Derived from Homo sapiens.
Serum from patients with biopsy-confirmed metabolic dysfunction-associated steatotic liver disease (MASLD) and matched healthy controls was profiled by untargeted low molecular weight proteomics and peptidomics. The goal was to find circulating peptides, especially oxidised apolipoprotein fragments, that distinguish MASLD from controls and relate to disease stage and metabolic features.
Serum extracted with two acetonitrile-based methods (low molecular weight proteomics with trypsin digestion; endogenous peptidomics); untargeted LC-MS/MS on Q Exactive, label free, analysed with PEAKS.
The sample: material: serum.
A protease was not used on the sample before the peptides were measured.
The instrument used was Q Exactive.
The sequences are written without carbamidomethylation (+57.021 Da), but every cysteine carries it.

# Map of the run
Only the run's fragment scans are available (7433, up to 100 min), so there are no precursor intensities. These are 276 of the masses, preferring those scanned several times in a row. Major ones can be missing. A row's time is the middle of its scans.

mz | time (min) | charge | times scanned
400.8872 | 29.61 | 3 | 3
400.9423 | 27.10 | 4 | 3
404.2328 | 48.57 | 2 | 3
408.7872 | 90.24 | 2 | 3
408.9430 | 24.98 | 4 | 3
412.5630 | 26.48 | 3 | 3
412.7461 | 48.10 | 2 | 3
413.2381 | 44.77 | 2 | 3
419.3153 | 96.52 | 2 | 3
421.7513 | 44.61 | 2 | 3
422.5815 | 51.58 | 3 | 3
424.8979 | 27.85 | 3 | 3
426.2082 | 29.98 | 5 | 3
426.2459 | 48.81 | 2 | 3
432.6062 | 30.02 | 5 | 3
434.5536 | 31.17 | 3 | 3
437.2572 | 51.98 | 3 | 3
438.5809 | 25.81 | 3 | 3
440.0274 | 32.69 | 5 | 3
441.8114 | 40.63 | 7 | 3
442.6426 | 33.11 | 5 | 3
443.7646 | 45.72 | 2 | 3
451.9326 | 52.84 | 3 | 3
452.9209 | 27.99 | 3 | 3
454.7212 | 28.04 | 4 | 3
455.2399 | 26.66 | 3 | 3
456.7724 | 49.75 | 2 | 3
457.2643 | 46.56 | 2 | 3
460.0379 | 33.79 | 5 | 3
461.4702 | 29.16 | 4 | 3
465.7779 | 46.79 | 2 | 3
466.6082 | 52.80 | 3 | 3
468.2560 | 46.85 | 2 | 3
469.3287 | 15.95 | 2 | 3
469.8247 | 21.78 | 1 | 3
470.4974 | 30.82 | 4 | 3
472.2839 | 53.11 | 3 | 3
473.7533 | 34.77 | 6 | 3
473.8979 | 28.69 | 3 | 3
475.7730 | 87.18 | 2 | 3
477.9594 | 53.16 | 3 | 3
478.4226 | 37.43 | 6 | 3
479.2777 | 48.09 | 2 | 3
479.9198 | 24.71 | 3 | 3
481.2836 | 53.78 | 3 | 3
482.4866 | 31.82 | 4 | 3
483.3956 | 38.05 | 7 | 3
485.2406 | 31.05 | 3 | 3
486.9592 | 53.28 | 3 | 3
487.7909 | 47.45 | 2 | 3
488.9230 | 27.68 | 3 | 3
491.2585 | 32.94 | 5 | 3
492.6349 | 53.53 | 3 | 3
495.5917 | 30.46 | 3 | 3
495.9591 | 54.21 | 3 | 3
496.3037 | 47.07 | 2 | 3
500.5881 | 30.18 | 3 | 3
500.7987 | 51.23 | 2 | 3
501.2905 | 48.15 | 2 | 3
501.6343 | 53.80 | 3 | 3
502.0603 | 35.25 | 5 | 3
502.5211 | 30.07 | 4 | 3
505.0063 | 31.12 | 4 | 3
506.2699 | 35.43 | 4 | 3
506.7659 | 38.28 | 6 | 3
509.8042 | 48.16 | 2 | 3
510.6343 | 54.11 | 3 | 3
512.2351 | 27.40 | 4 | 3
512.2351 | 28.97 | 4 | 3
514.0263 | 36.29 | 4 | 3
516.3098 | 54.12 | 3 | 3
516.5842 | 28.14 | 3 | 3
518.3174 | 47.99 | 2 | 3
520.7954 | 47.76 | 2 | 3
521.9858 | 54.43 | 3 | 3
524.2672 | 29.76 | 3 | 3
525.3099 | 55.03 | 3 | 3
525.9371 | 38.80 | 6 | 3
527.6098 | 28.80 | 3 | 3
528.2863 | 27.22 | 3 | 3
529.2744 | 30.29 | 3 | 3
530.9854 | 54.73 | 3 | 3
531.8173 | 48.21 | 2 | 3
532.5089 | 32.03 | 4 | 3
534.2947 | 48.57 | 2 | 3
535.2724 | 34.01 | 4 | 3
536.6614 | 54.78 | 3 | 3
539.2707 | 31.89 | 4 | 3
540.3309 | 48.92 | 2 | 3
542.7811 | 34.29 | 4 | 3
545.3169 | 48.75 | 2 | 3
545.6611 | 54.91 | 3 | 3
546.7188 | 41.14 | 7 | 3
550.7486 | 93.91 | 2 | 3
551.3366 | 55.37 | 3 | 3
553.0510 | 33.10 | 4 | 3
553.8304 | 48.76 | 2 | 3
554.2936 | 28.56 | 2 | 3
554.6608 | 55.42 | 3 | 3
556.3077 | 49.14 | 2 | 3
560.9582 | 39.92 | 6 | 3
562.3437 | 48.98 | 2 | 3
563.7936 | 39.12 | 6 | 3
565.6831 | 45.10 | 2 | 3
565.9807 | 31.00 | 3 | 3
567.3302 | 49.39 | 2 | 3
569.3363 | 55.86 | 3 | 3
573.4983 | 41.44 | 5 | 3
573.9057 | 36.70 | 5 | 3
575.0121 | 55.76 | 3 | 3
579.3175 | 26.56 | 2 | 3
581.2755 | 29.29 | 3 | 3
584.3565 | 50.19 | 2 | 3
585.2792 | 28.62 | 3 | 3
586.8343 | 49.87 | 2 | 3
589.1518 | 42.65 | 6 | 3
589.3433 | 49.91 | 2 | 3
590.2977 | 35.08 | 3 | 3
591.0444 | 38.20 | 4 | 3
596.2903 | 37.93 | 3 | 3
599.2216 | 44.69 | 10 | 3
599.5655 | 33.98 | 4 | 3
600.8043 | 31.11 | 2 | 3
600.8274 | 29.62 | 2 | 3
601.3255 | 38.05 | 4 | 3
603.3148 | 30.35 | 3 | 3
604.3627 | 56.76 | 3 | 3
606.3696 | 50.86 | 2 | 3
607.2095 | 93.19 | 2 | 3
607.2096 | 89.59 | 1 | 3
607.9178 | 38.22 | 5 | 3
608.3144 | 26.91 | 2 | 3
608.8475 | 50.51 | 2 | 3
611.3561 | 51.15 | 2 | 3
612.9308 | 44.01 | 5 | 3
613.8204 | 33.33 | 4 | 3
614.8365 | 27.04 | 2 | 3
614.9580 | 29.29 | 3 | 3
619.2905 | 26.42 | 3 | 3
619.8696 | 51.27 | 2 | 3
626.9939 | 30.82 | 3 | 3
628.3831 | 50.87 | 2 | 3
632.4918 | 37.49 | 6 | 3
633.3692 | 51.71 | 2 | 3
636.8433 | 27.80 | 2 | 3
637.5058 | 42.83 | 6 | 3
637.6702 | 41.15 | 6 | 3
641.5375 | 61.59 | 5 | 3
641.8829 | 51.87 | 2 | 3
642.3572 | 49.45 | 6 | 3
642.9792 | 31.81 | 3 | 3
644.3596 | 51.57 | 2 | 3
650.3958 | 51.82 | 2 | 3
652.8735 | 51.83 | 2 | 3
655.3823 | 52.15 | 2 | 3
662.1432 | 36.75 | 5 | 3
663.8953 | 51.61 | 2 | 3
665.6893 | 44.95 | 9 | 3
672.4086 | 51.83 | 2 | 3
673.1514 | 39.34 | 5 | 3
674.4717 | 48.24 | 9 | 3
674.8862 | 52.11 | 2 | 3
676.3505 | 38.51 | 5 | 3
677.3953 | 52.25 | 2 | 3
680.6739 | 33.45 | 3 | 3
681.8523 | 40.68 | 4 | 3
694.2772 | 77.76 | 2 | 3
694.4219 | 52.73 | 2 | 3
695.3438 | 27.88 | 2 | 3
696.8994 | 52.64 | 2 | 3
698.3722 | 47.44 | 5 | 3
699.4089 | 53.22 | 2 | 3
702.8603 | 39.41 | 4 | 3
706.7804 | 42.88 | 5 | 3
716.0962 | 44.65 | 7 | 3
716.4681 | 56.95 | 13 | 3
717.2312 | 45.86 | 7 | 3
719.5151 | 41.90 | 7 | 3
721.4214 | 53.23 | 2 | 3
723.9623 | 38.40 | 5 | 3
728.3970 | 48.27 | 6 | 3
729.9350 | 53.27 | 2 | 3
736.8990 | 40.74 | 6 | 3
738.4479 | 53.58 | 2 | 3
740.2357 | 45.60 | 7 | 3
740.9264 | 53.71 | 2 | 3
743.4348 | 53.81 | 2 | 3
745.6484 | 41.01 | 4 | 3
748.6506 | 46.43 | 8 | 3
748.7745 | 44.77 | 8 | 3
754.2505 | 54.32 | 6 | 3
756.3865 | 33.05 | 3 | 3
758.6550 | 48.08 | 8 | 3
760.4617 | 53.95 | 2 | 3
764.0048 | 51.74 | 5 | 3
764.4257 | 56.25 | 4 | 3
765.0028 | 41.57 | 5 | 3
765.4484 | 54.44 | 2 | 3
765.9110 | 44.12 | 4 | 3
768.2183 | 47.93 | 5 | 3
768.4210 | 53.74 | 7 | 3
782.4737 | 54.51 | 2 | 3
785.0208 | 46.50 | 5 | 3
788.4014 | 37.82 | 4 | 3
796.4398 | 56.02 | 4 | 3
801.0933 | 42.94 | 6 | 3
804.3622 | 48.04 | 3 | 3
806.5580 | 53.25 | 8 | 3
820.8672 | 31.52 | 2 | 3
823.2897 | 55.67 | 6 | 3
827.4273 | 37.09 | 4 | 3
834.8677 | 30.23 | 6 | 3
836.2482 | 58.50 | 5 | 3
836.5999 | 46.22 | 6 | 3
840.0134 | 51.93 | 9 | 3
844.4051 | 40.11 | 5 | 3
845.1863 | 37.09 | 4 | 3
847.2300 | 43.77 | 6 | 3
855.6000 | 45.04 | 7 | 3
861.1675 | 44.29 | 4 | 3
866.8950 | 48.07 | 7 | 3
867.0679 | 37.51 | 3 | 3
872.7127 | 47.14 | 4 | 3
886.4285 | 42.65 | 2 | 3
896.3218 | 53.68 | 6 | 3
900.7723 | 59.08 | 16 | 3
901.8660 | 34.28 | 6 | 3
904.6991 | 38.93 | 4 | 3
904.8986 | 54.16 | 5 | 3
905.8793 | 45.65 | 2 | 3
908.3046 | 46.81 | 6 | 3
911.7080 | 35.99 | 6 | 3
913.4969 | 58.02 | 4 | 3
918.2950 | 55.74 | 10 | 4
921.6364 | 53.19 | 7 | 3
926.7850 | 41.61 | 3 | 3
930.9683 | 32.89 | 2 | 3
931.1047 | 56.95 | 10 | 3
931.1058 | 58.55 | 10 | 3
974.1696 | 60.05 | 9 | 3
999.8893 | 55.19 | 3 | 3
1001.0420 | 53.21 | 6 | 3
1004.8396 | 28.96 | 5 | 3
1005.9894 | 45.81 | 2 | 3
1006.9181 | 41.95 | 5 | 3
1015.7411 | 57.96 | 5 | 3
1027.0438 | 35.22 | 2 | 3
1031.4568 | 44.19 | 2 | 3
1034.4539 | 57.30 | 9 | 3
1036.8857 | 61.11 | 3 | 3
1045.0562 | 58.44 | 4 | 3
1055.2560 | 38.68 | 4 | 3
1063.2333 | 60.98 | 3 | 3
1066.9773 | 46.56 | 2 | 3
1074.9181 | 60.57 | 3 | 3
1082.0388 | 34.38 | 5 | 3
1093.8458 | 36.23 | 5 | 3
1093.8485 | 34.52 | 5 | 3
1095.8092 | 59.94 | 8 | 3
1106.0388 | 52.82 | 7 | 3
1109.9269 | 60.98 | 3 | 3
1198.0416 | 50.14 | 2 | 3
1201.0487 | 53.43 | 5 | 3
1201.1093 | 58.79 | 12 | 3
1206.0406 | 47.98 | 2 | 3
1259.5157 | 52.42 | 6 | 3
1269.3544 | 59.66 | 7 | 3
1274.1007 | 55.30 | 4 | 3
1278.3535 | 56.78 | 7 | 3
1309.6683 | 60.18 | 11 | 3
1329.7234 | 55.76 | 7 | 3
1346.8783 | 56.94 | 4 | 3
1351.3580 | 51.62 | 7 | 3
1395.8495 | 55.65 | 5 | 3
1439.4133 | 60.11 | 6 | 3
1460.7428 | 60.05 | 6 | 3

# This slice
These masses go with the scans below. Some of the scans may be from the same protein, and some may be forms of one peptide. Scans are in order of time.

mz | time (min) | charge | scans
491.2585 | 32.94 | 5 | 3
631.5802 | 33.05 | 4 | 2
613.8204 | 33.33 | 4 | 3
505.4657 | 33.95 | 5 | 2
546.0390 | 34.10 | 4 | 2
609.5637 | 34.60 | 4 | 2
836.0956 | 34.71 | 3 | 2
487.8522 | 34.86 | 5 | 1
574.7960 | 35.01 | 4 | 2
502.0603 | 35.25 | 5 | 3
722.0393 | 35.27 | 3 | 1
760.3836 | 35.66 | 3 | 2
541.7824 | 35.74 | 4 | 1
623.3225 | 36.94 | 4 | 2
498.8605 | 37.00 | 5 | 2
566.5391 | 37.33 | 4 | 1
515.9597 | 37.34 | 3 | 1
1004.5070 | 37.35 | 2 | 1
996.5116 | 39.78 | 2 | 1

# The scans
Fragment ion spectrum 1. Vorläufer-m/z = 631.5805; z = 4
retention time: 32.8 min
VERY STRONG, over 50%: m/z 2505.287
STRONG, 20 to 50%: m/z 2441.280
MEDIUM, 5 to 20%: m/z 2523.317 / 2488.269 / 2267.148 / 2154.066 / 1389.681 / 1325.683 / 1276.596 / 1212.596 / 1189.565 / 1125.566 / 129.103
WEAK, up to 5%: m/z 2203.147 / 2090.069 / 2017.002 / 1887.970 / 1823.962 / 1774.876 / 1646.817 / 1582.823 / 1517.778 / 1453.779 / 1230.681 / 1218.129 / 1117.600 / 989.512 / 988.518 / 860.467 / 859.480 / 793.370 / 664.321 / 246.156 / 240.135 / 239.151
Marked peaks: 2523.317 is prec; 1389.681 is y12; 2267.148 is y19; 2154.066 is y18; 1276.596 is y11; 1325.683 is y12-CH4SO; 1212.596 is y11-CH4SO; 1189.565 is y10; 1125.566 is y19-NH3 2+; 2017.002 is y17; 2203.147 is y19-CH4SO; 2090.069 is y18-CH4SO; 1517.778 is y13; 1646.817 is y14; 1230.681 is b10-NH3; 1582.823 is y14-CH4SO; 1453.779 is y13-CH4SO; 1117.600 is b9-NH3; 240.135 is b2-NH3; 989.512 is b8-NH3; 239.151 is b2-H2O; 1774.876 is y15; 860.467 is b7-NH3; 664.321 is y5; 246.156 is y2; 988.518 is b8-H2O; 793.370 is y6; 1887.970 is y16; 1823.962 is y16-CH4SO; 859.480 is b7-H2O
What it could be: {"QKLHELQEKLSPLGEEM(+15.99)RDRA": 0.99}

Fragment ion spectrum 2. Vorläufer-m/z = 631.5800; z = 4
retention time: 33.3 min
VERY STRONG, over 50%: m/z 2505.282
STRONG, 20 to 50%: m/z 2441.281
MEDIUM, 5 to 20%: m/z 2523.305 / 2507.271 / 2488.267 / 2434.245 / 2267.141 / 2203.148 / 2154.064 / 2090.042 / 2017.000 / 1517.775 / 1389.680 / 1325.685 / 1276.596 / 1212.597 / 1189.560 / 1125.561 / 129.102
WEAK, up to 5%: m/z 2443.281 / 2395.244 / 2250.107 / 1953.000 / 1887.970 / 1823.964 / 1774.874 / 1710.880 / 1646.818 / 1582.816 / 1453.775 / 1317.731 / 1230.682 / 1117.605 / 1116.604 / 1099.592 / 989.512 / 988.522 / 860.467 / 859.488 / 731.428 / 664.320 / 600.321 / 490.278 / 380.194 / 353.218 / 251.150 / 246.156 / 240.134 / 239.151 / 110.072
Same precursor as scan 1. Shared peaks include that scan's y12, y13, y14, y15, y16, y17, y18 and y19.
Marked peaks: 1389.680 is y12; 2267.141 is y19; 2154.064 is y18; 1276.596 is y11; 1325.685 is y12-CH4SO; 2523.305 is prec; 1212.597 is y11-CH4SO; 1189.560 is y10; 1125.561 is y19-NH3 2+; 2203.148 is y19-CH4SO; 2434.245 is b20; 2017.000 is y17; 1517.775 is y13; 1230.682 is b10-NH3; 1646.818 is y14; 1453.775 is y13-CH4SO; 240.134 is b2-NH3; 1582.816 is y14-CH4SO; 239.151 is b2-H2O; 1953.000 is y17-CH4SO; 1887.970 is y16; 1823.964 is y16-CH4SO; 1117.605 is b9-NH3; 1774.874 is y15; 860.467 is b7-NH3; 246.156 is y2; 989.512 is b8-NH3; 988.522 is b8-H2O; 1710.880 is y15-CH4SO; 664.320 is y5; 2395.244 is y20; 600.321 is y5-CH4SO; 380.194 is LHE internal; 110.072 is H immonium; 490.278 is b4-NH3; 353.218 is b3-NH3; 2250.107 is y19-NH3
What it could be: {"QKLHELQEKLSPLGEEM(+15.99)RDRA": 0.99}

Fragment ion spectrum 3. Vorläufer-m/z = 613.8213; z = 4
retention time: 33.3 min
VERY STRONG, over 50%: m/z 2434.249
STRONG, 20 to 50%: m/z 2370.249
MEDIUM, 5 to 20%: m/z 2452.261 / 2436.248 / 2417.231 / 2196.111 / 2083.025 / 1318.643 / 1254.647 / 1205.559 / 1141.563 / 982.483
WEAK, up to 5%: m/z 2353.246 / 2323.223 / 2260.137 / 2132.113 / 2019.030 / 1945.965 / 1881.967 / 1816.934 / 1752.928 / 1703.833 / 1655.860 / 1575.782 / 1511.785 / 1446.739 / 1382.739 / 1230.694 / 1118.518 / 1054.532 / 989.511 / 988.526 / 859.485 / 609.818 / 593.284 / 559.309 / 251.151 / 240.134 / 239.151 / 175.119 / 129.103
Compared with scan 2, the neutral mass is about 71.03 Da lighter. Shifted by that mass: that scan's y2 to 175.119 (y1 here), y5 to 593.284 (y4 here), y10 to 1118.518 (y9 here), y11 to 1205.559 (y10 here), y12 to 1318.643 (y11 here).
Marked peaks: 2452.261 is prec; 2196.111 is y18; 2083.025 is y17; 1318.643 is y11; 1205.559 is y10; 1254.647 is y11-CH4SO; 1141.563 is y10-CH4SO; 1118.518 is y9; 1816.934 is y15; 2019.030 is y17-CH4SO; 1446.739 is y12; 1945.965 is y16; 1054.532 is y9-CH4SO; 1575.782 is y13; 2132.113 is y18-CH4SO; 175.119 is y1; 240.134 is b2-NH3; 1230.694 is b10-NH3; 1382.739 is y12-CH4SO; 2260.137 is b19-H2O; 239.151 is b2-H2O; 1511.785 is y13-CH4SO; 1703.833 is y14; 593.284 is y4; 859.485 is b7-H2O; 1881.967 is y16-CH4SO; 989.511 is b8-NH3; 988.526 is b8-H2O; 1752.928 is y15-CH4SO; 559.309 is b9-NH3 2+
What it could be: {"QKLHELQEKLSPLGEEM(+15.99)RDR": 0.99}

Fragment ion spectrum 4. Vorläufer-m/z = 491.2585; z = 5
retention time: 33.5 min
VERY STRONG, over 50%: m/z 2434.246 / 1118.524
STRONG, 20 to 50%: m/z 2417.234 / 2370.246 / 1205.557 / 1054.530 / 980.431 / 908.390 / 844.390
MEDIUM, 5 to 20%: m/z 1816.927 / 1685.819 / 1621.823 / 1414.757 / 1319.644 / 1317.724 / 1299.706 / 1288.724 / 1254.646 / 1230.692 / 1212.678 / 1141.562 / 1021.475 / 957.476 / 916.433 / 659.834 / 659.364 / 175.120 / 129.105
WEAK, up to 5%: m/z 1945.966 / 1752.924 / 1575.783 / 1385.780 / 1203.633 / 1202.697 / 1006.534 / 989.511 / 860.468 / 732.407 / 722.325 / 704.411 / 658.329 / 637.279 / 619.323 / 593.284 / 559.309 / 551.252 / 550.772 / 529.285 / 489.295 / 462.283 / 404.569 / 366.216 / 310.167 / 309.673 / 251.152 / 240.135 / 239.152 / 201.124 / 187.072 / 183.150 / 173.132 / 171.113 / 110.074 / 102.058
Same neutral mass as scan 3, at another charge and at about the same time. The peaks in common include scan 3's y1, y4, y9, y10, y13, y15 and y16.
Marked peaks: 1118.524 is y9; 1054.530 is y9-CH4SO; 908.390 is y7; 844.390 is y7-CH4SO; 1205.557 is y10; 1141.562 is y10-CH4SO; 1021.475 is y8; 957.476 is y8-CH4SO; 1230.692 is b10-NH3; 1254.646 is y11-CH4SO; 1317.724 is b11-NH3; 1685.819 is y14-H2O; 1816.927 is y15; 175.120 is y1; 659.364 is b11-NH3 2+; 593.284 is y4; 1945.966 is y16; 732.407 is b6-NH3; 240.135 is b2-NH3; 529.285 is y4-CH4SO; 489.295 is b4-H2O; 989.511 is b8-NH3; 619.323 is b5-NH3; 559.309 is b9-NH3 2+; 1752.924 is y15-CH4SO; 310.167 is b5-NH3 2+; 309.673 is b5-H2O 2+; 722.325 is y5; 1575.783 is y13; 551.252 is y9-NH3 2+; 366.216 is b6-H2O 2+; 239.152 is b2-H2O; 860.468 is b7-NH3; 658.329 is y5-CH4SO; 1006.534 is b8
What it could be: {"QKLHELQEKLSPLGEEM(+15.99)RDR": 0.99}

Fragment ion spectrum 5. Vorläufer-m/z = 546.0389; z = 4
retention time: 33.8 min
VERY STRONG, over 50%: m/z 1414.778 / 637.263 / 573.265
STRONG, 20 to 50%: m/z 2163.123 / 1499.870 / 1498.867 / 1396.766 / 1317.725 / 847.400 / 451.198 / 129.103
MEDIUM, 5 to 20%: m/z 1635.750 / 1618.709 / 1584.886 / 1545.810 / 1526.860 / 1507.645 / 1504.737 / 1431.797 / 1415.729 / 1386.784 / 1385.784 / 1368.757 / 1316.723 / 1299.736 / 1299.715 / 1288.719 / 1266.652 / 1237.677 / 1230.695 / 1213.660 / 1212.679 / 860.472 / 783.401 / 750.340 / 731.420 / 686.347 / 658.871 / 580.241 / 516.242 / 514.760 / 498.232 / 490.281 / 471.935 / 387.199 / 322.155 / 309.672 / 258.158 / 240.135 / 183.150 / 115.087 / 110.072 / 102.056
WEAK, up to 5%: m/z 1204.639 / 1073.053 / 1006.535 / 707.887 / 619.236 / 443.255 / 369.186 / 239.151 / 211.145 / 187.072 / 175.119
Relative to scan 3, this peptide measures about 271.13 Da lighter. Recurring here: scan 3's y1. Shifted by that mass: that scan's y4 to 322.155 (y2 here), y9 to 847.400 (y7 here), y15 to 1545.810 (y13 here).
Marked peaks: 637.263 is y5; 573.265 is y5-CH4SO; 1414.778 is b12-NH3; 1317.725 is b11-NH3; 847.400 is y7; 451.198 is y3; 580.241 is y4; 1526.860 is b13-H2O; 750.340 is y6; 731.420 is b6-H2O; 783.401 is y7-CH4SO; 183.150 is PL-CO internal; 387.199 is y3-CH4SO; 102.056 is E immonium; 1230.695 is b10-NH3; 322.155 is y2; 258.158 is y2-CH4SO; 1584.886 is b14-NH3; 1431.797 is b12; 658.871 is b11-H2O 2+; 516.242 is y4-CH4SO; 1545.810 is y13; 860.472 is b7-NH3; 240.135 is b2-NH3; 686.347 is y6-CH4SO; 1316.723 is b11-H2O; 309.672 is b5-H2O 2+; 490.281 is b4-NH3; 110.072 is H immonium; 187.072 is GE internal; 1006.535 is b8; 239.151 is b2-H2O; 707.887 is b12-NH3 2+; 175.119 is y1; 211.145 is PL internal
What it could be: {"QKLHELQEKLSPLGEEM(+15.99)R": 0.99}

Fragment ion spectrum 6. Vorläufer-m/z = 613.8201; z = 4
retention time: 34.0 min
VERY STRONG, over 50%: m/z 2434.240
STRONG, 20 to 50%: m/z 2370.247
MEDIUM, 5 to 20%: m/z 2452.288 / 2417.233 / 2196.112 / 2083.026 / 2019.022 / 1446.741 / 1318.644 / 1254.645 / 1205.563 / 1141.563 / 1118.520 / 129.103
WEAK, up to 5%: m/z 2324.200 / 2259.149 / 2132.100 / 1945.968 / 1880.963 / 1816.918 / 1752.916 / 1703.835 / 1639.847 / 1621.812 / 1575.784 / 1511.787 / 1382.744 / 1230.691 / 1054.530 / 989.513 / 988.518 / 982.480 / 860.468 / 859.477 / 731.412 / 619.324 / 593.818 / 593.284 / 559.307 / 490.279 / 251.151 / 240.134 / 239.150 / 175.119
The same precursor as scan 3. Recurring here: that scan's y11, y12, y13, y14, y15, y16, y17 and y18.
Marked peaks: 2083.026 is y17; 2196.112 is y18; 1318.644 is y11; 1205.563 is y10; 1254.645 is y11-CH4SO; 1141.563 is y10-CH4SO; 1118.520 is y9; 2019.022 is y17-CH4SO; 1446.741 is y12; 1816.918 is y15; 1054.530 is y9-CH4SO; 2132.100 is y18-CH4SO; 1945.968 is y16; 1575.784 is y13; 175.119 is y1; 1382.744 is y12-CH4SO; 1511.787 is y13-CH4SO; 240.134 is b2-NH3; 1230.691 is b10-NH3; 239.150 is b2-H2O; 989.513 is b8-NH3; 1752.916 is y15-CH4SO; 859.477 is b7-H2O; 988.518 is b8-H2O; 860.468 is b7-NH3; 1703.835 is y14; 593.284 is y4; 619.324 is b5-NH3; 2324.200 is y19; 1639.847 is y14-CH4SO; 559.307 is b9-NH3 2+; 490.279 is b4-NH3
What it could be: {"QKLHELQEKLSPLGEEM(+15.99)RDR": 0.99}

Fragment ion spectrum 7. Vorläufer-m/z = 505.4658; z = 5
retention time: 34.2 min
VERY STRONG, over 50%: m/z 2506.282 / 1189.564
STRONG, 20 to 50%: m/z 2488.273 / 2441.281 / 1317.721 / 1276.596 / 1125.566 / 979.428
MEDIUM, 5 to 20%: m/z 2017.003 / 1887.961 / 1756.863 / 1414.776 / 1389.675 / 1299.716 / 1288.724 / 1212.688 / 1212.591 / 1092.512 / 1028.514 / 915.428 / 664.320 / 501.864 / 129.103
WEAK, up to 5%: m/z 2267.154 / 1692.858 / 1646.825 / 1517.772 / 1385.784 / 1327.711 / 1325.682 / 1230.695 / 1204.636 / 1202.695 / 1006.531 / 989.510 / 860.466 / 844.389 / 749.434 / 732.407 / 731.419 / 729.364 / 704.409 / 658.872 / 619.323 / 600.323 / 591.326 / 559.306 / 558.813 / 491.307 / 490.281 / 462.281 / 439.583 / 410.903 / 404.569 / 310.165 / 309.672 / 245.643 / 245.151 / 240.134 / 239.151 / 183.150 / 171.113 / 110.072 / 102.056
Same neutral mass as scan 1, in a different charge state. The peaks in common include that scan's y10, y11, y12, y13, y14, y16, y17 and y19.
Marked peaks: 1189.564 is y10; 979.428 is y8; 1125.566 is y19-NH3 2+; 1276.596 is y11; 1317.721 is b11-NH3; 915.428 is y8-CH4SO; 1092.512 is y9; 1212.591 is y11-CH4SO; 1028.514 is y9-CH4SO; 1756.863 is y15-H2O; 1414.776 is b12-NH3; 501.864 is prec-H2O 5+; 1389.675 is y12; 1887.961 is y16; 2017.003 is y17; 664.320 is y5; 2267.154 is y19; 1325.682 is y12-CH4SO; 731.419 is b6-H2O; 240.134 is b2-NH3; 600.323 is y5-CH4SO; 1230.695 is b10-NH3; 619.323 is b5-NH3; 559.306 is b9-NH3 2+; 732.407 is b6-NH3; 860.466 is b7-NH3; 989.510 is b8-NH3; 310.165 is b5-NH3 2+; 102.056 is E immonium; 490.281 is b4-NH3; 245.151 is b4-H2O 2+; 1517.772 is y13; 309.672 is b5-H2O 2+; 245.643 is b4-NH3 2+; 1646.825 is y14; 171.113 is LG internal; 729.364 is y6-CH4SO; 1006.531 is b8; 558.813 is b9-H2O 2+; 749.434 is b6; 110.072 is H immonium; 658.872 is b11-H2O 2+; 239.151 is b2-H2O
What it could be: {"QKLHELQEKLSPLGEEM(+15.99)RDRA": 0.99}

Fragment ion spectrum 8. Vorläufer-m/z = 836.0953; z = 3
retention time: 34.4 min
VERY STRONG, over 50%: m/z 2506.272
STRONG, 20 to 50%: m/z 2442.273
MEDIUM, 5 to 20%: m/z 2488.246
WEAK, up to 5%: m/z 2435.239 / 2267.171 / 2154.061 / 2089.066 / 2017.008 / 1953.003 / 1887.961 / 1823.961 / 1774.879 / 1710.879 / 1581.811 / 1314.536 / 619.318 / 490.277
Relative to scan 2, the neutral mass is about 17.03 Da lighter. Recurring here: that scan's y15, y16, y17 and y18.
Marked peaks: 2506.272 is prec; 2017.008 is y17; 2154.061 is y18; 1953.003 is y17-CH4SO; 1887.961 is y16; 1823.961 is y16-CH4SO; 1774.879 is y15; 1710.879 is y15-CH4SO; 490.277 is b4; 619.318 is b5
What it could be: {"(-17.03)-QKLHELQEKLSPLGEEM(+15.99)RDRA": 0.90}

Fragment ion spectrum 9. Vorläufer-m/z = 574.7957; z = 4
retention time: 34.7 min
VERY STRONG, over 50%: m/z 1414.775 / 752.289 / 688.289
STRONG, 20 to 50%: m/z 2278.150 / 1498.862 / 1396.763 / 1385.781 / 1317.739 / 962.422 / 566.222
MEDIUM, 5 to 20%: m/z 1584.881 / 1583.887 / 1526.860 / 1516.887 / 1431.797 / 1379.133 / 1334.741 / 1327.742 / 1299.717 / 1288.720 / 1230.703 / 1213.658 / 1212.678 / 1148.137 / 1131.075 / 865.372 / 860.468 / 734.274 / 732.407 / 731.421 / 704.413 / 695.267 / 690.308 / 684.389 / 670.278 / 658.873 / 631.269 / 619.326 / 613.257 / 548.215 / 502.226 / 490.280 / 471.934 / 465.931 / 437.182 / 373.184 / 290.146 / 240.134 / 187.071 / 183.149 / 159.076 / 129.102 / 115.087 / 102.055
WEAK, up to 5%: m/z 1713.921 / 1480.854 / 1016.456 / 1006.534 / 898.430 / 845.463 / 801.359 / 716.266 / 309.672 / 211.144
Against scan 5, the neutral mass is about 115.03 Da heavier. Recurring here: scan 5's b8 and b12. Moved by the same mass: that scan's y1 to 290.146 (y2 here), y2 to 437.182 (y3 here), y3 to 566.222 (y4 here), y4 to 695.267 (y5 here), y5 to 752.289 (y6 here).
Marked peaks: 752.289 is y6; 1414.775 is b12-NH3; 688.289 is y6-CH4SO; 566.222 is y4; 962.422 is y8; 1526.860 is b13-H2O; 734.274 is y6-H2O; 437.182 is y3; 1584.881 is b14-NH3; 502.226 is y4-CH4SO; 695.267 is y5; 731.421 is b6-H2O; 102.055 is E immonium; 865.372 is y7; 1334.741 is b11; 183.149 is PL-CO internal; 1431.797 is b12; 548.215 is y4-H2O; 860.468 is b7-NH3; 373.184 is y3-CH4SO; 631.269 is y5-CH4SO; 187.071 is GE internal; 658.873 is b11-H2O 2+; 732.407 is b6-NH3; 619.326 is b5-NH3; 290.146 is y2; 1583.887 is b14-H2O; 490.280 is b4-NH3; 159.076 is GE-CO internal; 240.134 is b2-NH3; 309.672 is b5-H2O 2+; 1713.921 is b15-NH3; 1006.534 is b8; 211.144 is PL internal; 898.430 is y8-CH4SO
What it could be: {"QKLHELQEKLSPLGEEM(+15.99)RD": 0.90}

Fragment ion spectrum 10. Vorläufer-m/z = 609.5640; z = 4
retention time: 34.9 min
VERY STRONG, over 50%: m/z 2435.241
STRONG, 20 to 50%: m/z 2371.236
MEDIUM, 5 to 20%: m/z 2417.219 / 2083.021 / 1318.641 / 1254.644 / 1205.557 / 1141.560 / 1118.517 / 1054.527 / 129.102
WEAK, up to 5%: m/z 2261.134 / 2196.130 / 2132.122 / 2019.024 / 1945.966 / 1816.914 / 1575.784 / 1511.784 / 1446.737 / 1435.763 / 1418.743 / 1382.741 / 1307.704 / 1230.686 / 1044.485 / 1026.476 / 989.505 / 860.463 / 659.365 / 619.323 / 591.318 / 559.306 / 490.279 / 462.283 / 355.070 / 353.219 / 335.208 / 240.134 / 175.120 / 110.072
Against scan 6, the neutral mass is about 17.02 Da lighter. The peaks in common include that scan's y10, y11, y12, y13, y15, y16, y17 and y18.
Marked peaks: 2435.241 is prec; 1318.641 is y11; 2083.021 is y17; 1141.560 is y10-CH4SO; 1254.644 is y11-CH4SO; 1205.557 is y10; 1118.517 is y9; 1054.527 is y9-CH4SO; 1945.966 is y16; 1816.914 is y15; 1446.737 is y12; 2019.024 is y17-CH4SO; 1230.686 is b10; 2196.130 is y18; 989.505 is b8; 240.134 is b2; 175.120 is y1; 860.463 is b7; 1382.741 is y12-CH4SO; 2261.134 is b19; 1575.784 is y13; 619.323 is b5; 490.279 is b4; 1511.784 is y13-CH4SO; 2132.122 is y18-CH4SO; 353.219 is b3; 559.306 is b9 2+; 659.365 is b11 2+; 462.283 is a4; 110.072 is H immonium; 335.208 is b3-H2O
What it could be: {"(-17.03)-QKLHELQEKLSPLGEEM(+15.99)RDR": 0.99}

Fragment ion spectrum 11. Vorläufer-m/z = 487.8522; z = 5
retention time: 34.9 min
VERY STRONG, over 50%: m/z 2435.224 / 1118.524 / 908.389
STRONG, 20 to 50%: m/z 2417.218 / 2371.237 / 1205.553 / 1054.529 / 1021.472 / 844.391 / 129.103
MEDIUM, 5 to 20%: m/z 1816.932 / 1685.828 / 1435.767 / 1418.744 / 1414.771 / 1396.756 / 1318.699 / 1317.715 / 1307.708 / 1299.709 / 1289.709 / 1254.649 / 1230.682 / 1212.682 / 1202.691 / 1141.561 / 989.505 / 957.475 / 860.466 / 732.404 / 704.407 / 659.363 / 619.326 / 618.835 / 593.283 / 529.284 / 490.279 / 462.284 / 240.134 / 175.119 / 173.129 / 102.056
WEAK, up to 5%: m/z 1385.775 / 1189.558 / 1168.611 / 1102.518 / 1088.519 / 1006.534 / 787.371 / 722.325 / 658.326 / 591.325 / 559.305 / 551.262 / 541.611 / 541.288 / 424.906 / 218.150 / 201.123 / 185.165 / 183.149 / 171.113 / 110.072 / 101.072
The same neutral mass as scan 10, in a different charge state and at about the same time. The peaks in common include that scan's b8, b9 2+, b10, b11 2+, y1, y9, y10 and y15.
Marked peaks: 2435.224 is prec; 1118.524 is y9; 908.389 is y7; 1054.529 is y9-CH4SO; 844.391 is y7-CH4SO; 1021.472 is y8; 1205.553 is y10; 957.475 is y8-CH4SO; 1141.561 is y10-CH4SO; 1212.682 is b10-H2O; 619.326 is b5; 1414.771 is b12; 1299.709 is b11-H2O; 490.279 is b4; 1230.682 is b10; 1396.756 is b12-H2O; 1317.715 is b11; 462.284 is a4; 175.119 is y1; 659.363 is b11 2+; 1816.932 is y15; 1685.828 is y14-H2O; 1254.649 is y11-CH4SO; 989.505 is b8; 732.404 is b6; 593.283 is y4; 529.284 is y4-CH4SO; 240.134 is b2; 1202.691 is a10; 102.056 is E immonium; 173.129 is LS-CO internal; 860.466 is b7; 704.407 is a6; 110.072 is H immonium; 658.326 is y5-CH4SO; 101.072 is Q immonium; 722.325 is y5; 559.305 is b9 2+; 591.325 is a5; 201.123 is LS internal; 171.113 is LG internal; 787.371 is y6-CH4SO
What it could be: {"(-17.03)-QKLHELQEKLSPLGEEM(+15.99)RDR": 0.99}

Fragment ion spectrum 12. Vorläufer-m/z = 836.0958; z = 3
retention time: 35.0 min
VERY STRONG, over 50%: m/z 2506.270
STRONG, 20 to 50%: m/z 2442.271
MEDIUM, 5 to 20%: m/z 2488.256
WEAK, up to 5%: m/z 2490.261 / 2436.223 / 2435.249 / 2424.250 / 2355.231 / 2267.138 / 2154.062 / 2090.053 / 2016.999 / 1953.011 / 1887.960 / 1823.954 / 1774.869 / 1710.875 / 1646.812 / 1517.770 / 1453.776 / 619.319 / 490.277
Same precursor as scan 8. The peaks in common include that scan's b4, b5, y15, y16, y17 and y18.
Marked peaks: 2506.270 is prec; 1887.960 is y16; 2016.999 is y17; 2154.062 is y18; 2090.053 is y18-CH4SO; 1823.954 is y16-CH4SO; 1953.011 is y17-CH4SO; 1774.869 is y15; 2267.138 is y19; 1710.875 is y15-CH4SO; 490.277 is b4; 619.319 is b5; 1646.812 is y14; 1453.776 is y13-CH4SO; 1517.770 is y13
What it could be: {"(-17.03)-QKLHELQEKLSPLGEEM(+15.99)RDRA": 0.90}

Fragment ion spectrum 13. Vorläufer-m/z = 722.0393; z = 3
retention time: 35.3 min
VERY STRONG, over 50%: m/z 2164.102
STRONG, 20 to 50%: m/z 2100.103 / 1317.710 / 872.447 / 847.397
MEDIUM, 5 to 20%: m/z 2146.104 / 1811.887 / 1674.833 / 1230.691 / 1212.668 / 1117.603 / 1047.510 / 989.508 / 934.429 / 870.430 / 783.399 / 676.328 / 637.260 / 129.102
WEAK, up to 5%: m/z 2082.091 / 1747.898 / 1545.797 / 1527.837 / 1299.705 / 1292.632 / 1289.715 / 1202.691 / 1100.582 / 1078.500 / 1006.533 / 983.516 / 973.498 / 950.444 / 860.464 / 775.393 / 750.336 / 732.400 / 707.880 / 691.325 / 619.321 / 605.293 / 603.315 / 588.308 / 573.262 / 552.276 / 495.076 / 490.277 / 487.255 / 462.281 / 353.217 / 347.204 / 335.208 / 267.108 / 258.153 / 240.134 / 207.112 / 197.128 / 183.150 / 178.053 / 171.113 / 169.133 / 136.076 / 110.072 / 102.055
Relative to scan 5, this peptide measures about 17.03 Da lighter. Recurring here: that scan's y5, y6, y7 and y13. Moved by the same mass: scan 5's b8 to 989.508.
Marked peaks: 2164.102 is prec; 847.397 is y7; 1317.710 is b11; 1230.691 is b10; 783.399 is y7-CH4SO; 934.429 is y8; 1117.603 is b9; 1212.668 is b10-H2O; 870.430 is y8-CH4SO; 1811.887 is y15; 989.508 is b8; 637.260 is y5; 1047.510 is y9; 1674.833 is y14; 1299.705 is b11-H2O; 983.516 is y9-CH4SO; 860.464 is b7; 490.277 is b4; 240.134 is b2; 1202.691 is a10; 619.321 is b5; 1545.797 is y13; 732.400 is b6; 573.262 is y5-CH4SO; 1100.582 is b9-NH3; 1289.715 is a11; 353.217 is b3; 750.336 is y6; 1527.837 is b13; 110.072 is H immonium; 462.281 is a4; 1747.898 is y15-CH4SO; 335.208 is b3-H2O; 258.153 is y2-CH4SO; 707.880 is b12 2+; 588.308 is y10 2+; 102.055 is E immonium
What it could be: {"(-17.03)-QKLHELQEKLSPLGEEM(+15.99)R": 0.99}

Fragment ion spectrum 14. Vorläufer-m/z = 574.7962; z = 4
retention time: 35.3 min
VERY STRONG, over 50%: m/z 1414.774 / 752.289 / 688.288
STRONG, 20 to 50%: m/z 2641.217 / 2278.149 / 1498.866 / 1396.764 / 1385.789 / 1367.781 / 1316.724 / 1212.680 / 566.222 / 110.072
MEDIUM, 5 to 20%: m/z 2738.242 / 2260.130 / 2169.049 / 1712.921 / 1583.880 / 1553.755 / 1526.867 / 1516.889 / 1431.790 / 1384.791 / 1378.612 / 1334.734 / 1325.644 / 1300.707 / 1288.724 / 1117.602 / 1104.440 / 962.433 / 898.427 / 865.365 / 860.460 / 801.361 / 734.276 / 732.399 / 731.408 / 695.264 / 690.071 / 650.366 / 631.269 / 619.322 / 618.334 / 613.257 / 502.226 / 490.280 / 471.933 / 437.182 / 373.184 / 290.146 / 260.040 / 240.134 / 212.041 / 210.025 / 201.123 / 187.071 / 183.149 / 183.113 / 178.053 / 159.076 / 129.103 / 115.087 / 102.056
Same precursor as scan 9. The peaks in common include that scan's b12, y2, y3, y4, y5, y6, y7 and y8.
Marked peaks: 752.289 is y6; 688.288 is y6-CH4SO; 1414.774 is b12-NH3; 566.222 is y4; 1316.724 is b11-H2O; 110.072 is H immonium; 502.226 is y4-CH4SO; 437.182 is y3; 102.056 is E immonium; 695.264 is y5; 962.433 is y8; 734.276 is y6-H2O; 1526.867 is b13-H2O; 201.123 is LS internal; 1431.790 is b12; 732.399 is b6-NH3; 731.408 is b6-H2O; 1583.880 is b14-H2O; 1334.734 is b11; 631.269 is y5-CH4SO; 619.322 is b5-NH3; 373.184 is y3-CH4SO; 1712.921 is b15-H2O; 860.460 is b7-NH3; 187.071 is GE internal; 618.334 is b5-H2O; 865.365 is y7; 240.134 is b2-NH3; 290.146 is y2; 898.427 is y8-CH4SO; 490.280 is b4-NH3; 159.076 is GE-CO internal; 1117.602 is b9-NH3; 183.113 is LS-H2O internal
What it could be: {"QKLHELQEKLSPLGEEM(+15.99)RD": 0.90}

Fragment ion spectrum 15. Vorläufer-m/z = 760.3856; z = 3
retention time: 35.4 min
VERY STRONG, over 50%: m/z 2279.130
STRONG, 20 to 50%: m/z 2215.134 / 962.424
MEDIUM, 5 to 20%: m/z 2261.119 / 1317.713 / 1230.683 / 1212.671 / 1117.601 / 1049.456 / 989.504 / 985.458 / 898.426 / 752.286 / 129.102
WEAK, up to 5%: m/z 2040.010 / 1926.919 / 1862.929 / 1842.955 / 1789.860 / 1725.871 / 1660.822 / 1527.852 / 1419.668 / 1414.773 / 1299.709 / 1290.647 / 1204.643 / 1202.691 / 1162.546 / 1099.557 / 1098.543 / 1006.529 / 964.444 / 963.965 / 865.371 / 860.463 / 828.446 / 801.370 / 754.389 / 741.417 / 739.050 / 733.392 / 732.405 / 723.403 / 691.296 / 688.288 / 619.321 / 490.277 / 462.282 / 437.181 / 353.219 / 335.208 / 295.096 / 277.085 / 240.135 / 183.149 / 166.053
Compared with scan 9, the neutral mass is about 17.02 Da lighter. Shared peaks include scan 9's y3, y6, y7 and y8. Moved by the same mass: scan 9's b8 to 989.504, b11 to 1317.713, b12 to 1414.773.
Marked peaks: 2279.130 is prec; 962.424 is y8; 1317.713 is b11; 1230.683 is b10; 898.426 is y8-CH4SO; 1049.456 is y9; 1212.671 is b10-H2O; 1117.601 is b9; 985.458 is y9-CH4SO; 752.286 is y6; 989.504 is b8; 1299.709 is b11-H2O; 860.463 is b7; 1789.860 is y15; 1162.546 is y10; 490.277 is b4; 1926.919 is y16; 1660.822 is y14; 688.288 is y6-CH4SO; 240.135 is b2; 619.321 is b5; 865.371 is y7; 1527.852 is b13; 1202.691 is a10; 277.085 is EM(+15.99) internal; 732.405 is b6; 739.050 is prec-CH4SO 3+; 963.965 is y16 2+; 462.282 is a4; 1725.871 is y15-CH4SO; 1862.929 is y16-CH4SO; 2040.010 is y17; 1290.647 is y11; 1419.668 is y12; 353.219 is b3; 1414.773 is b12; 801.370 is y7-CH4SO; 1098.543 is y10-CH4SO; 1842.955 is b16; 437.181 is y3; 335.208 is b3-H2O
What it could be: {"(-17.03)-QKLHELQEKLSPLGEEM(+15.99)RD": 0.99}

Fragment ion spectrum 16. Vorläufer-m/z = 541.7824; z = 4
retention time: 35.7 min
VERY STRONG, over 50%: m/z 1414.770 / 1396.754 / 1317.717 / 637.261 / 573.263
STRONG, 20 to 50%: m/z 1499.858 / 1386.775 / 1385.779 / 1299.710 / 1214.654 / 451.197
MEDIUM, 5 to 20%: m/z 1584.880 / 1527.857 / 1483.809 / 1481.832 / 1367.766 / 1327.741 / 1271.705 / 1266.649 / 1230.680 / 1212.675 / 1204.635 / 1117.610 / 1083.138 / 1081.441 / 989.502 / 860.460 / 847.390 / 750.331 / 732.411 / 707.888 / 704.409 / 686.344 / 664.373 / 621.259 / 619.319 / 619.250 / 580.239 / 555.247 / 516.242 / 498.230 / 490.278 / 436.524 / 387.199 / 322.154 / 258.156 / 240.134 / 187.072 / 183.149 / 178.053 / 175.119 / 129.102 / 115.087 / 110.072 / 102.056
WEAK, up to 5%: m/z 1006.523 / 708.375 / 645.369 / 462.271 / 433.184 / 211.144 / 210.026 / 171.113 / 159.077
The same neutral mass as scan 13, in a different charge state and at about the same time. The peaks in common include scan 13's b8, b9, b10, b11, b12 2+, b13, y5 and y7.
Marked peaks: 637.261 is y5; 1414.770 is b12; 1317.717 is b11; 573.263 is y5-CH4SO; 1396.754 is b12-H2O; 1499.858 is a13; 1386.775 is a12; 1299.710 is b11-H2O; 451.197 is y3; 1212.675 is b10-H2O; 732.411 is b6; 580.239 is y4; 102.056 is E immonium; 387.199 is y3-CH4SO; 619.319 is b5; 490.278 is b4; 516.242 is y4-CH4SO; 707.888 is b12 2+; 1584.880 is b14; 322.154 is y2; 989.502 is b8; 183.149 is PL-CO internal; 1230.680 is b10; 258.156 is y2-CH4SO; 187.072 is GE internal; 110.072 is H immonium; 1117.610 is b9; 847.390 is y7; 860.460 is b7; 1527.857 is b13; 619.250 is y5-H2O; 704.409 is a6; 175.119 is y1; 686.344 is y6-CH4SO; 240.134 is b2; 159.077 is GE-CO internal; 211.144 is PL internal; 171.113 is LG internal; 433.184 is y3-H2O
What it could be: {"(-17.03)-QKLHELQEKLSPLGEEM(+15.99)R": 0.99}

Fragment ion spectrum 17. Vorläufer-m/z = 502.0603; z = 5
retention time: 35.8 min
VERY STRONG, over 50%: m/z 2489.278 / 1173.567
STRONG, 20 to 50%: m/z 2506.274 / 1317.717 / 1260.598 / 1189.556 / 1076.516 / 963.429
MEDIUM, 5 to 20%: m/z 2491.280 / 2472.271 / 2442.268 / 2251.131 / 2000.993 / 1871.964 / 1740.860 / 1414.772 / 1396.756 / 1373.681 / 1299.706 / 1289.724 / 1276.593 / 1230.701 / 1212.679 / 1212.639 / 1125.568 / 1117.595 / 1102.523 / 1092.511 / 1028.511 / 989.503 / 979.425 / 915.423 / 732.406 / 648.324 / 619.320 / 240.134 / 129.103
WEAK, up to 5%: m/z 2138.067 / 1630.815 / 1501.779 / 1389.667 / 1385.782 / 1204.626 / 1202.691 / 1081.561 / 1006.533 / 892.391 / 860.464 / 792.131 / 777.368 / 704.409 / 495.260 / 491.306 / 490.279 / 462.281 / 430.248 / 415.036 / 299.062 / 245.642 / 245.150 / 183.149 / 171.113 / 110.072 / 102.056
Relative to scan 2, this peptide measures about 17.03 Da lighter. The peaks in common include scan 2's y10, y11 and y12.
Marked peaks: 2506.274 is prec; 1317.717 is b11; 1189.556 is y10; 979.425 is y8; 1414.772 is b12; 915.423 is y8-CH4SO; 1299.706 is b11-H2O; 1230.701 is b10; 1289.724 is a11; 619.320 is b5; 1125.568 is y19-NH3 2+; 1212.679 is b10-H2O; 1396.756 is b12-H2O; 1117.595 is b9; 1092.511 is y9; 732.406 is b6; 1276.593 is y11; 240.134 is b2; 1028.511 is y9-CH4SO; 989.503 is b8; 490.279 is b4; 495.260 is b8 2+; 102.056 is E immonium; 704.409 is a6; 1202.691 is a10; 462.281 is a4; 860.464 is b7; 110.072 is H immonium; 1389.667 is y12; 245.642 is b4 2+
What it could be: {"(-17.03)-QKLHELQEKLSPLGEEM(+15.99)RDRA": 0.98}

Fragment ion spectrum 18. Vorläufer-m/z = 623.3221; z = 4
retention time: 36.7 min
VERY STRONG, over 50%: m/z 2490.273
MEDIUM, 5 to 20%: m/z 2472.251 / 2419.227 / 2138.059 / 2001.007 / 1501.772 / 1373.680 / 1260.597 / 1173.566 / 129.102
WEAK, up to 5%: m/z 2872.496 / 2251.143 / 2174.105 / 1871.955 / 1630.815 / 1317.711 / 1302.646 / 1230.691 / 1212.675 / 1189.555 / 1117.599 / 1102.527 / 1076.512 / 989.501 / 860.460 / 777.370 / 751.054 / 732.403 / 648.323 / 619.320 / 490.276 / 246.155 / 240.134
Against scan 8, the neutral mass is about 16.00 Da lighter. Recurring here: scan 8's b4 and b5. Moved by the same mass: that scan's y16 to 1871.955, y17 to 2001.007, y18 to 2138.059.
Marked peaks: 2490.273 is prec; 1373.680 is y12; 1260.597 is y11; 2138.059 is y18; 1173.566 is y10; 1501.772 is y13; 2001.007 is y17; 1871.955 is y16; 1630.815 is y14; 1230.691 is b10; 1117.599 is b9; 648.323 is y5; 240.134 is b2; 989.501 is b8; 860.460 is b7; 1317.711 is b11; 1212.675 is b10-H2O; 619.320 is b5; 490.276 is b4; 2251.143 is y19; 246.155 is y2; 732.403 is b6; 1076.512 is y9; 777.370 is y6; 751.054 is y19 3+
What it could be: {"(-17.03)-QKLHELQEKLSPLGEEMRDRA": 0.99}

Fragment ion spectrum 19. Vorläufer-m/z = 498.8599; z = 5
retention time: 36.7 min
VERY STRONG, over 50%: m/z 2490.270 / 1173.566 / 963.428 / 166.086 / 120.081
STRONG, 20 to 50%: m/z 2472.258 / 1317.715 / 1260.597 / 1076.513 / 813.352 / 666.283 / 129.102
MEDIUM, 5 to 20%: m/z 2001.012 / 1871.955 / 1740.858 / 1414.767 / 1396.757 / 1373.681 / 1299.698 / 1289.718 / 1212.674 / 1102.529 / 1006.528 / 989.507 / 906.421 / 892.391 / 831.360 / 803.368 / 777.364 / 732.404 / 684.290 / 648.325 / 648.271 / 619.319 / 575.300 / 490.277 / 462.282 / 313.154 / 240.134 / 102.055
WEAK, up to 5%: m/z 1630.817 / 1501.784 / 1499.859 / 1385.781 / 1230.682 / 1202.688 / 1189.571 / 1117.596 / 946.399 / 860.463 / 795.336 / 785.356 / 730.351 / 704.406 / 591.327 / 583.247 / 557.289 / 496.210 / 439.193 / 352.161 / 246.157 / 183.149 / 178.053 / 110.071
Same neutral mass as scan 18, at another charge and at about the same time. Shared peaks include scan 18's y9, y10, y11, y12, y13, y14, y16 and y17.
Marked peaks: 1173.566 is y10; 2490.270 is prec; 963.428 is y8; 1076.513 is y9; 1260.597 is y11; 1317.715 is b11; 1212.674 is b10-H2O; 648.325 is y5; 1373.681 is y12; 619.319 is b5; 1414.767 is b12; 1289.718 is a11; 1740.858 is y15-H2O; 1299.698 is b11-H2O; 1871.955 is y16; 462.282 is a4; 732.404 is b6; 1396.757 is b12-H2O; 490.277 is b4; 102.055 is E immonium; 240.134 is b2; 777.364 is y6; 989.507 is b8; 2001.012 is y17; 1117.596 is b9; 246.157 is y2; 110.071 is H immonium; 704.406 is a6; 1202.688 is a10; 1501.784 is y13; 591.327 is a5; 1230.682 is b10; 860.463 is b7; 1630.817 is y14; 946.399 is y8-NH3
What it could be: {"(-17.03)-QKLHELQEKLSPLGEEMRDRA": 0.99}

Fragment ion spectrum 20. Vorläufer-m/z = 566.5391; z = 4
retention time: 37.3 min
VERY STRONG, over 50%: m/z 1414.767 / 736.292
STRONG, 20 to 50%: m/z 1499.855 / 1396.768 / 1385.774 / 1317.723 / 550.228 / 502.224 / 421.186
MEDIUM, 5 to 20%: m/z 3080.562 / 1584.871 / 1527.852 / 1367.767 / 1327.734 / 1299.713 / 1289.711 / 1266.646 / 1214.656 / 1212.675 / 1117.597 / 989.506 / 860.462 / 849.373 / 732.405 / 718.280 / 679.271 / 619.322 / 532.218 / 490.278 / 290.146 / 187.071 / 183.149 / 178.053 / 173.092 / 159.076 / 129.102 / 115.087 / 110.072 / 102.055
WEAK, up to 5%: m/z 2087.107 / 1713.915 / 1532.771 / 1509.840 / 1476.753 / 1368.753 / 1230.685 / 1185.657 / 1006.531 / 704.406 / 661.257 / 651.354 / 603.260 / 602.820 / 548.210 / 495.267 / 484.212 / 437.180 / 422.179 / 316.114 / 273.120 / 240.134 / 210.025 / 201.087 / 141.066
Against scan 15, the neutral mass is about 16.01 Da lighter. Shared peaks include that scan's b6, b7, b8, b9, b10, b11, b12 and b13. Shifted by that mass: scan 15's y6 to 736.292, y7 to 849.373.
Marked peaks: 736.292 is y6; 1414.767 is b12; 1317.723 is b11; 550.228 is y4; 1396.768 is b12-H2O; 1499.855 is a13; 421.186 is y3; 1299.713 is b11-H2O; 679.271 is y5; 102.055 is E immonium; 1527.852 is b13; 1584.871 is b14; 718.280 is y6-H2O; 619.322 is b5; 1212.675 is b10-H2O; 290.146 is y2; 187.071 is GE internal; 732.405 is b6; 849.373 is y7; 860.462 is b7; 490.278 is b4; 532.218 is y4-H2O; 989.506 is b8; 110.072 is H immonium; 159.076 is GE-CO internal; 1117.597 is b9; 1230.685 is b10; 704.406 is a6; 661.257 is y5-H2O; 240.134 is b2; 1713.915 is b15; 273.120 is y2-NH3; 316.114 is GEE internal; 1509.840 is b13-H2O
What it could be: {"(-17.03)-QKLHELQEKLSPLGEEMRD": 0.99}

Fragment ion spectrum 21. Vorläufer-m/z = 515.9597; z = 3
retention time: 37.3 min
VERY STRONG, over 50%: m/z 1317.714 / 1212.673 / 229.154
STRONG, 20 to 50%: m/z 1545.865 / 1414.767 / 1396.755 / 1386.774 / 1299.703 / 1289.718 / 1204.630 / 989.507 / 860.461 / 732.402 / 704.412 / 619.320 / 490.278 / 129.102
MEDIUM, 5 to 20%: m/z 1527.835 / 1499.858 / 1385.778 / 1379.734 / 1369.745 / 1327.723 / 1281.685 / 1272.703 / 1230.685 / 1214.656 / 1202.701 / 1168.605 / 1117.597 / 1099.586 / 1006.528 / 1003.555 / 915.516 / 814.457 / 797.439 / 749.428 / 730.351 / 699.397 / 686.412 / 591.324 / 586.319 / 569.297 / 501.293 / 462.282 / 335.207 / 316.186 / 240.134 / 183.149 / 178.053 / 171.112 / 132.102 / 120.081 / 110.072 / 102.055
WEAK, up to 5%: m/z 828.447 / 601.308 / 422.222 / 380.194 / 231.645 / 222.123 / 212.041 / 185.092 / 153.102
Compared with scan 20, the neutral mass is about 717.27 Da lighter. Shared peaks include scan 20's b5, b6, b7, b8, b9, b10, b11 and b12. Moved by the same mass: that scan's y7 to 132.102 (y1 here).
Marked peaks: 1317.714 is b11; 229.154 is y2; 1212.673 is b10-H2O; 1299.703 is b11-H2O; 1545.865 is prec; 619.320 is b5; 1414.767 is b12; 1396.755 is b12-H2O; 732.402 is b6; 704.412 is a6; 1386.774 is a12; 490.278 is b4; 989.507 is b8; 860.461 is b7; 1289.718 is y11-NH3; 1230.685 is b10; 240.134 is b2; 102.055 is E immonium; 1117.597 is b9; 110.072 is H immonium; 591.324 is a5; 686.412 is y6; 462.282 is a4; 1099.586 is b9-H2O; 797.439 is y7-NH3; 316.186 is y3; 335.207 is b3-H2O; 132.102 is y1; 380.194 is LHE internal; 185.092 is SP internal; 422.222 is b7-NH3 2+; 601.308 is b5-H2O; 222.123 is b2-H2O
What it could be: {"(-17.03)-QKLHELQEKLSPL": 0.99}

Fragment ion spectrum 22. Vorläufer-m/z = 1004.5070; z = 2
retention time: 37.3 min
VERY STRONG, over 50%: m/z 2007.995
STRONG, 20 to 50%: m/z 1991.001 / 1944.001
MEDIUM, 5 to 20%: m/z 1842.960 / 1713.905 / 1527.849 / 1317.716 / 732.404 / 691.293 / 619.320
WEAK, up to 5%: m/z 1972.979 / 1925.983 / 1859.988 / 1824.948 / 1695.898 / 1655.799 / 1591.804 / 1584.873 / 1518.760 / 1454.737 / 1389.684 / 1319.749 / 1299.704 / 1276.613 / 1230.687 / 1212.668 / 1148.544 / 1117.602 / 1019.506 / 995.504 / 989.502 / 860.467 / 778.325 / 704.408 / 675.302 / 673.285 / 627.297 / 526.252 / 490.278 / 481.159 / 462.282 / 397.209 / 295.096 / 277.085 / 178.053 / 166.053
Against scan 13, the neutral mass is about 156.10 Da lighter. The peaks in common include scan 13's b5, b6, b7, b8, b9, b10, b11 and b13. Shifted by that mass: that scan's y5 to 481.159 (y4 here), y7 to 691.293 (y6 here), y8 to 778.325 (y7 here), y13 to 1389.684 (y12 here), y15 to 1655.799 (y14 here).
Marked peaks: 2007.995 is prec; 1842.960 is b16; 1317.716 is b11; 691.293 is y6; 1713.905 is b15; 1527.849 is b13; 619.320 is b5; 732.404 is b6; 1212.668 is b10-H2O; 989.502 is b8; 1299.704 is b11-H2O; 778.325 is y7; 490.278 is b4; 995.504 is prec-H2O 2+; 1655.799 is y14; 860.467 is b7; 277.085 is y2-H2O; 1117.602 is b9; 627.297 is y6-CH4SO; 1230.687 is b10; 481.159 is y4; 462.282 is a4; 166.053 is y1; 295.096 is y2; 526.252 is PLGEE internal; 1148.544 is y10; 1389.684 is y12; 397.209 is PLGE internal; 1824.948 is b16-H2O; 1019.506 is y9; 1584.873 is b14; 1695.898 is b15-H2O; 704.408 is a6; 1591.804 is y14-CH4SO; 1276.613 is y11; 673.285 is y6-H2O; 1454.737 is y13-CH4SO
What it could be: {"(-17.03)-QKLHELQEKLSPLGEEM(+15.99)": 0.99}

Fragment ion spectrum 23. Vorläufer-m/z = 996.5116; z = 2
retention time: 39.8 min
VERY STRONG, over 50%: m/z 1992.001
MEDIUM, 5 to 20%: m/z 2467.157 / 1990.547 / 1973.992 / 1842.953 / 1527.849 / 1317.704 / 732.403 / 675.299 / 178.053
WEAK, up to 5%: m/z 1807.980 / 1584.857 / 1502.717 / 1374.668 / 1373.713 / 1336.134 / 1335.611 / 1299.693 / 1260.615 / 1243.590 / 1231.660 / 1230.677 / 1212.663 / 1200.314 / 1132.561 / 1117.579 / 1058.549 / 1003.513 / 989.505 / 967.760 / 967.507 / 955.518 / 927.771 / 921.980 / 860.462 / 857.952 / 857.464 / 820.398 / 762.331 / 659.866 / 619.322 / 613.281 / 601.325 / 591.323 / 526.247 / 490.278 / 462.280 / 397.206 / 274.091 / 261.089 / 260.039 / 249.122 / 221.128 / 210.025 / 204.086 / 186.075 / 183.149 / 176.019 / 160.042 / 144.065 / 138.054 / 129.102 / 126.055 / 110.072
Compared with scan 22, the neutral mass is about 15.99 Da lighter. Shared peaks include that scan's b7, b8, b9, b10, b11, b13, b14 and b16. Moved by the same mass: that scan's y6 to 675.299, y7 to 762.331, y9 to 1003.513, y10 to 1132.561, y11 to 1260.615.
Marked peaks: 1992.001 is prec; 1842.953 is b16; 675.299 is y6; 1317.704 is b11; 1527.849 is b13; 732.403 is b6; 857.464 is b15 2+; 762.331 is y7; 1117.579 is b9; 1502.717 is y13; 820.398 is y14 2+; 619.322 is b5; 1230.677 is b10; 1584.857 is b14; 1212.663 is b10-H2O; 921.980 is b16 2+; 490.278 is b4; 1373.713 is y12; 860.462 is b7; 989.505 is b8; 1299.693 is b11-H2O; 1260.615 is y11; 1003.513 is y9; 462.280 is a4; 526.247 is PLGEE internal; 1132.561 is y10; 591.323 is a5; 261.089 is y2-H2O; 1243.590 is y11-NH3; 397.206 is PLGE internal; 110.072 is H immonium
What it could be: {"(-17.03)-QKLHELQEKLSPLGEEM": 0.99}

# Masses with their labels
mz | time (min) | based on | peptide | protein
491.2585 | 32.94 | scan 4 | QKLHELQEKLSPLGEEM(+15.99)RDR | APOA1
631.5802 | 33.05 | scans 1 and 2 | QKLHELQEKLSPLGEEM(+15.99)RDRA | APOA1
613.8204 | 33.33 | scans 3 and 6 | QKLHELQEKLSPLGEEM(+15.99)RDR | APOA1
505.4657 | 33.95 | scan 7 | QKLHELQEKLSPLGEEM(+15.99)RDRA | APOA1
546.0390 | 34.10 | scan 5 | QKLHELQEKLSPLGEEM(+15.99)R | APOA1
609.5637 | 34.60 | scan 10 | (-17.03)-QKLHELQEKLSPLGEEM(+15.99)RDR | APOA1
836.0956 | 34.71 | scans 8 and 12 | (-17.03)-QKLHELQEKLSPLGEEM(+15.99)RDRA | APOA1
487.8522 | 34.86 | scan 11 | (-17.03)-QKLHELQEKLSPLGEEM(+15.99)RDR | APOA1
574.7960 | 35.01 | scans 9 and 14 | QKLHELQEKLSPLGEEM(+15.99)RD | APOA1
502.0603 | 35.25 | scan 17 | (-17.03)-QKLHELQEKLSPLGEEM(+15.99)RDRA | APOA1
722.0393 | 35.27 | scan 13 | (-17.03)-QKLHELQEKLSPLGEEM(+15.99)R | APOA1
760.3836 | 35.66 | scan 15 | (-17.03)-QKLHELQEKLSPLGEEM(+15.99)RD | APOA1
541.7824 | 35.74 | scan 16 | (-17.03)-QKLHELQEKLSPLGEEM(+15.99)R | APOA1
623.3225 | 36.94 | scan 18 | (-17.03)-QKLHELQEKLSPLGEEMRDRA | APOA1
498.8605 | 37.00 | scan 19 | (-17.03)-QKLHELQEKLSPLGEEMRDRA | APOA1
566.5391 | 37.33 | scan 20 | (-17.03)-QKLHELQEKLSPLGEEMRD | APOA1
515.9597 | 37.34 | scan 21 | (-17.03)-QKLHELQEKLSPL | APOA1
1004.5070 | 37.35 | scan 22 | (-17.03)-QKLHELQEKLSPLGEEM(+15.99) | APOA1
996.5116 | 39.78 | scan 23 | (-17.03)-QKLHELQEKLSPLGEEM | APOA1

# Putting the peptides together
- Scans 1, 2, 3, 4, 5, 6, 7, 8, 9, 10, 11, 12, 13, 14, 15, 16, 17, 18, 19, 20, 21, 22 and 23: 6 peptides of Apolipoprotein A-I (APOA1, P02647). These scans cover residues 156-176 of its 267 residues.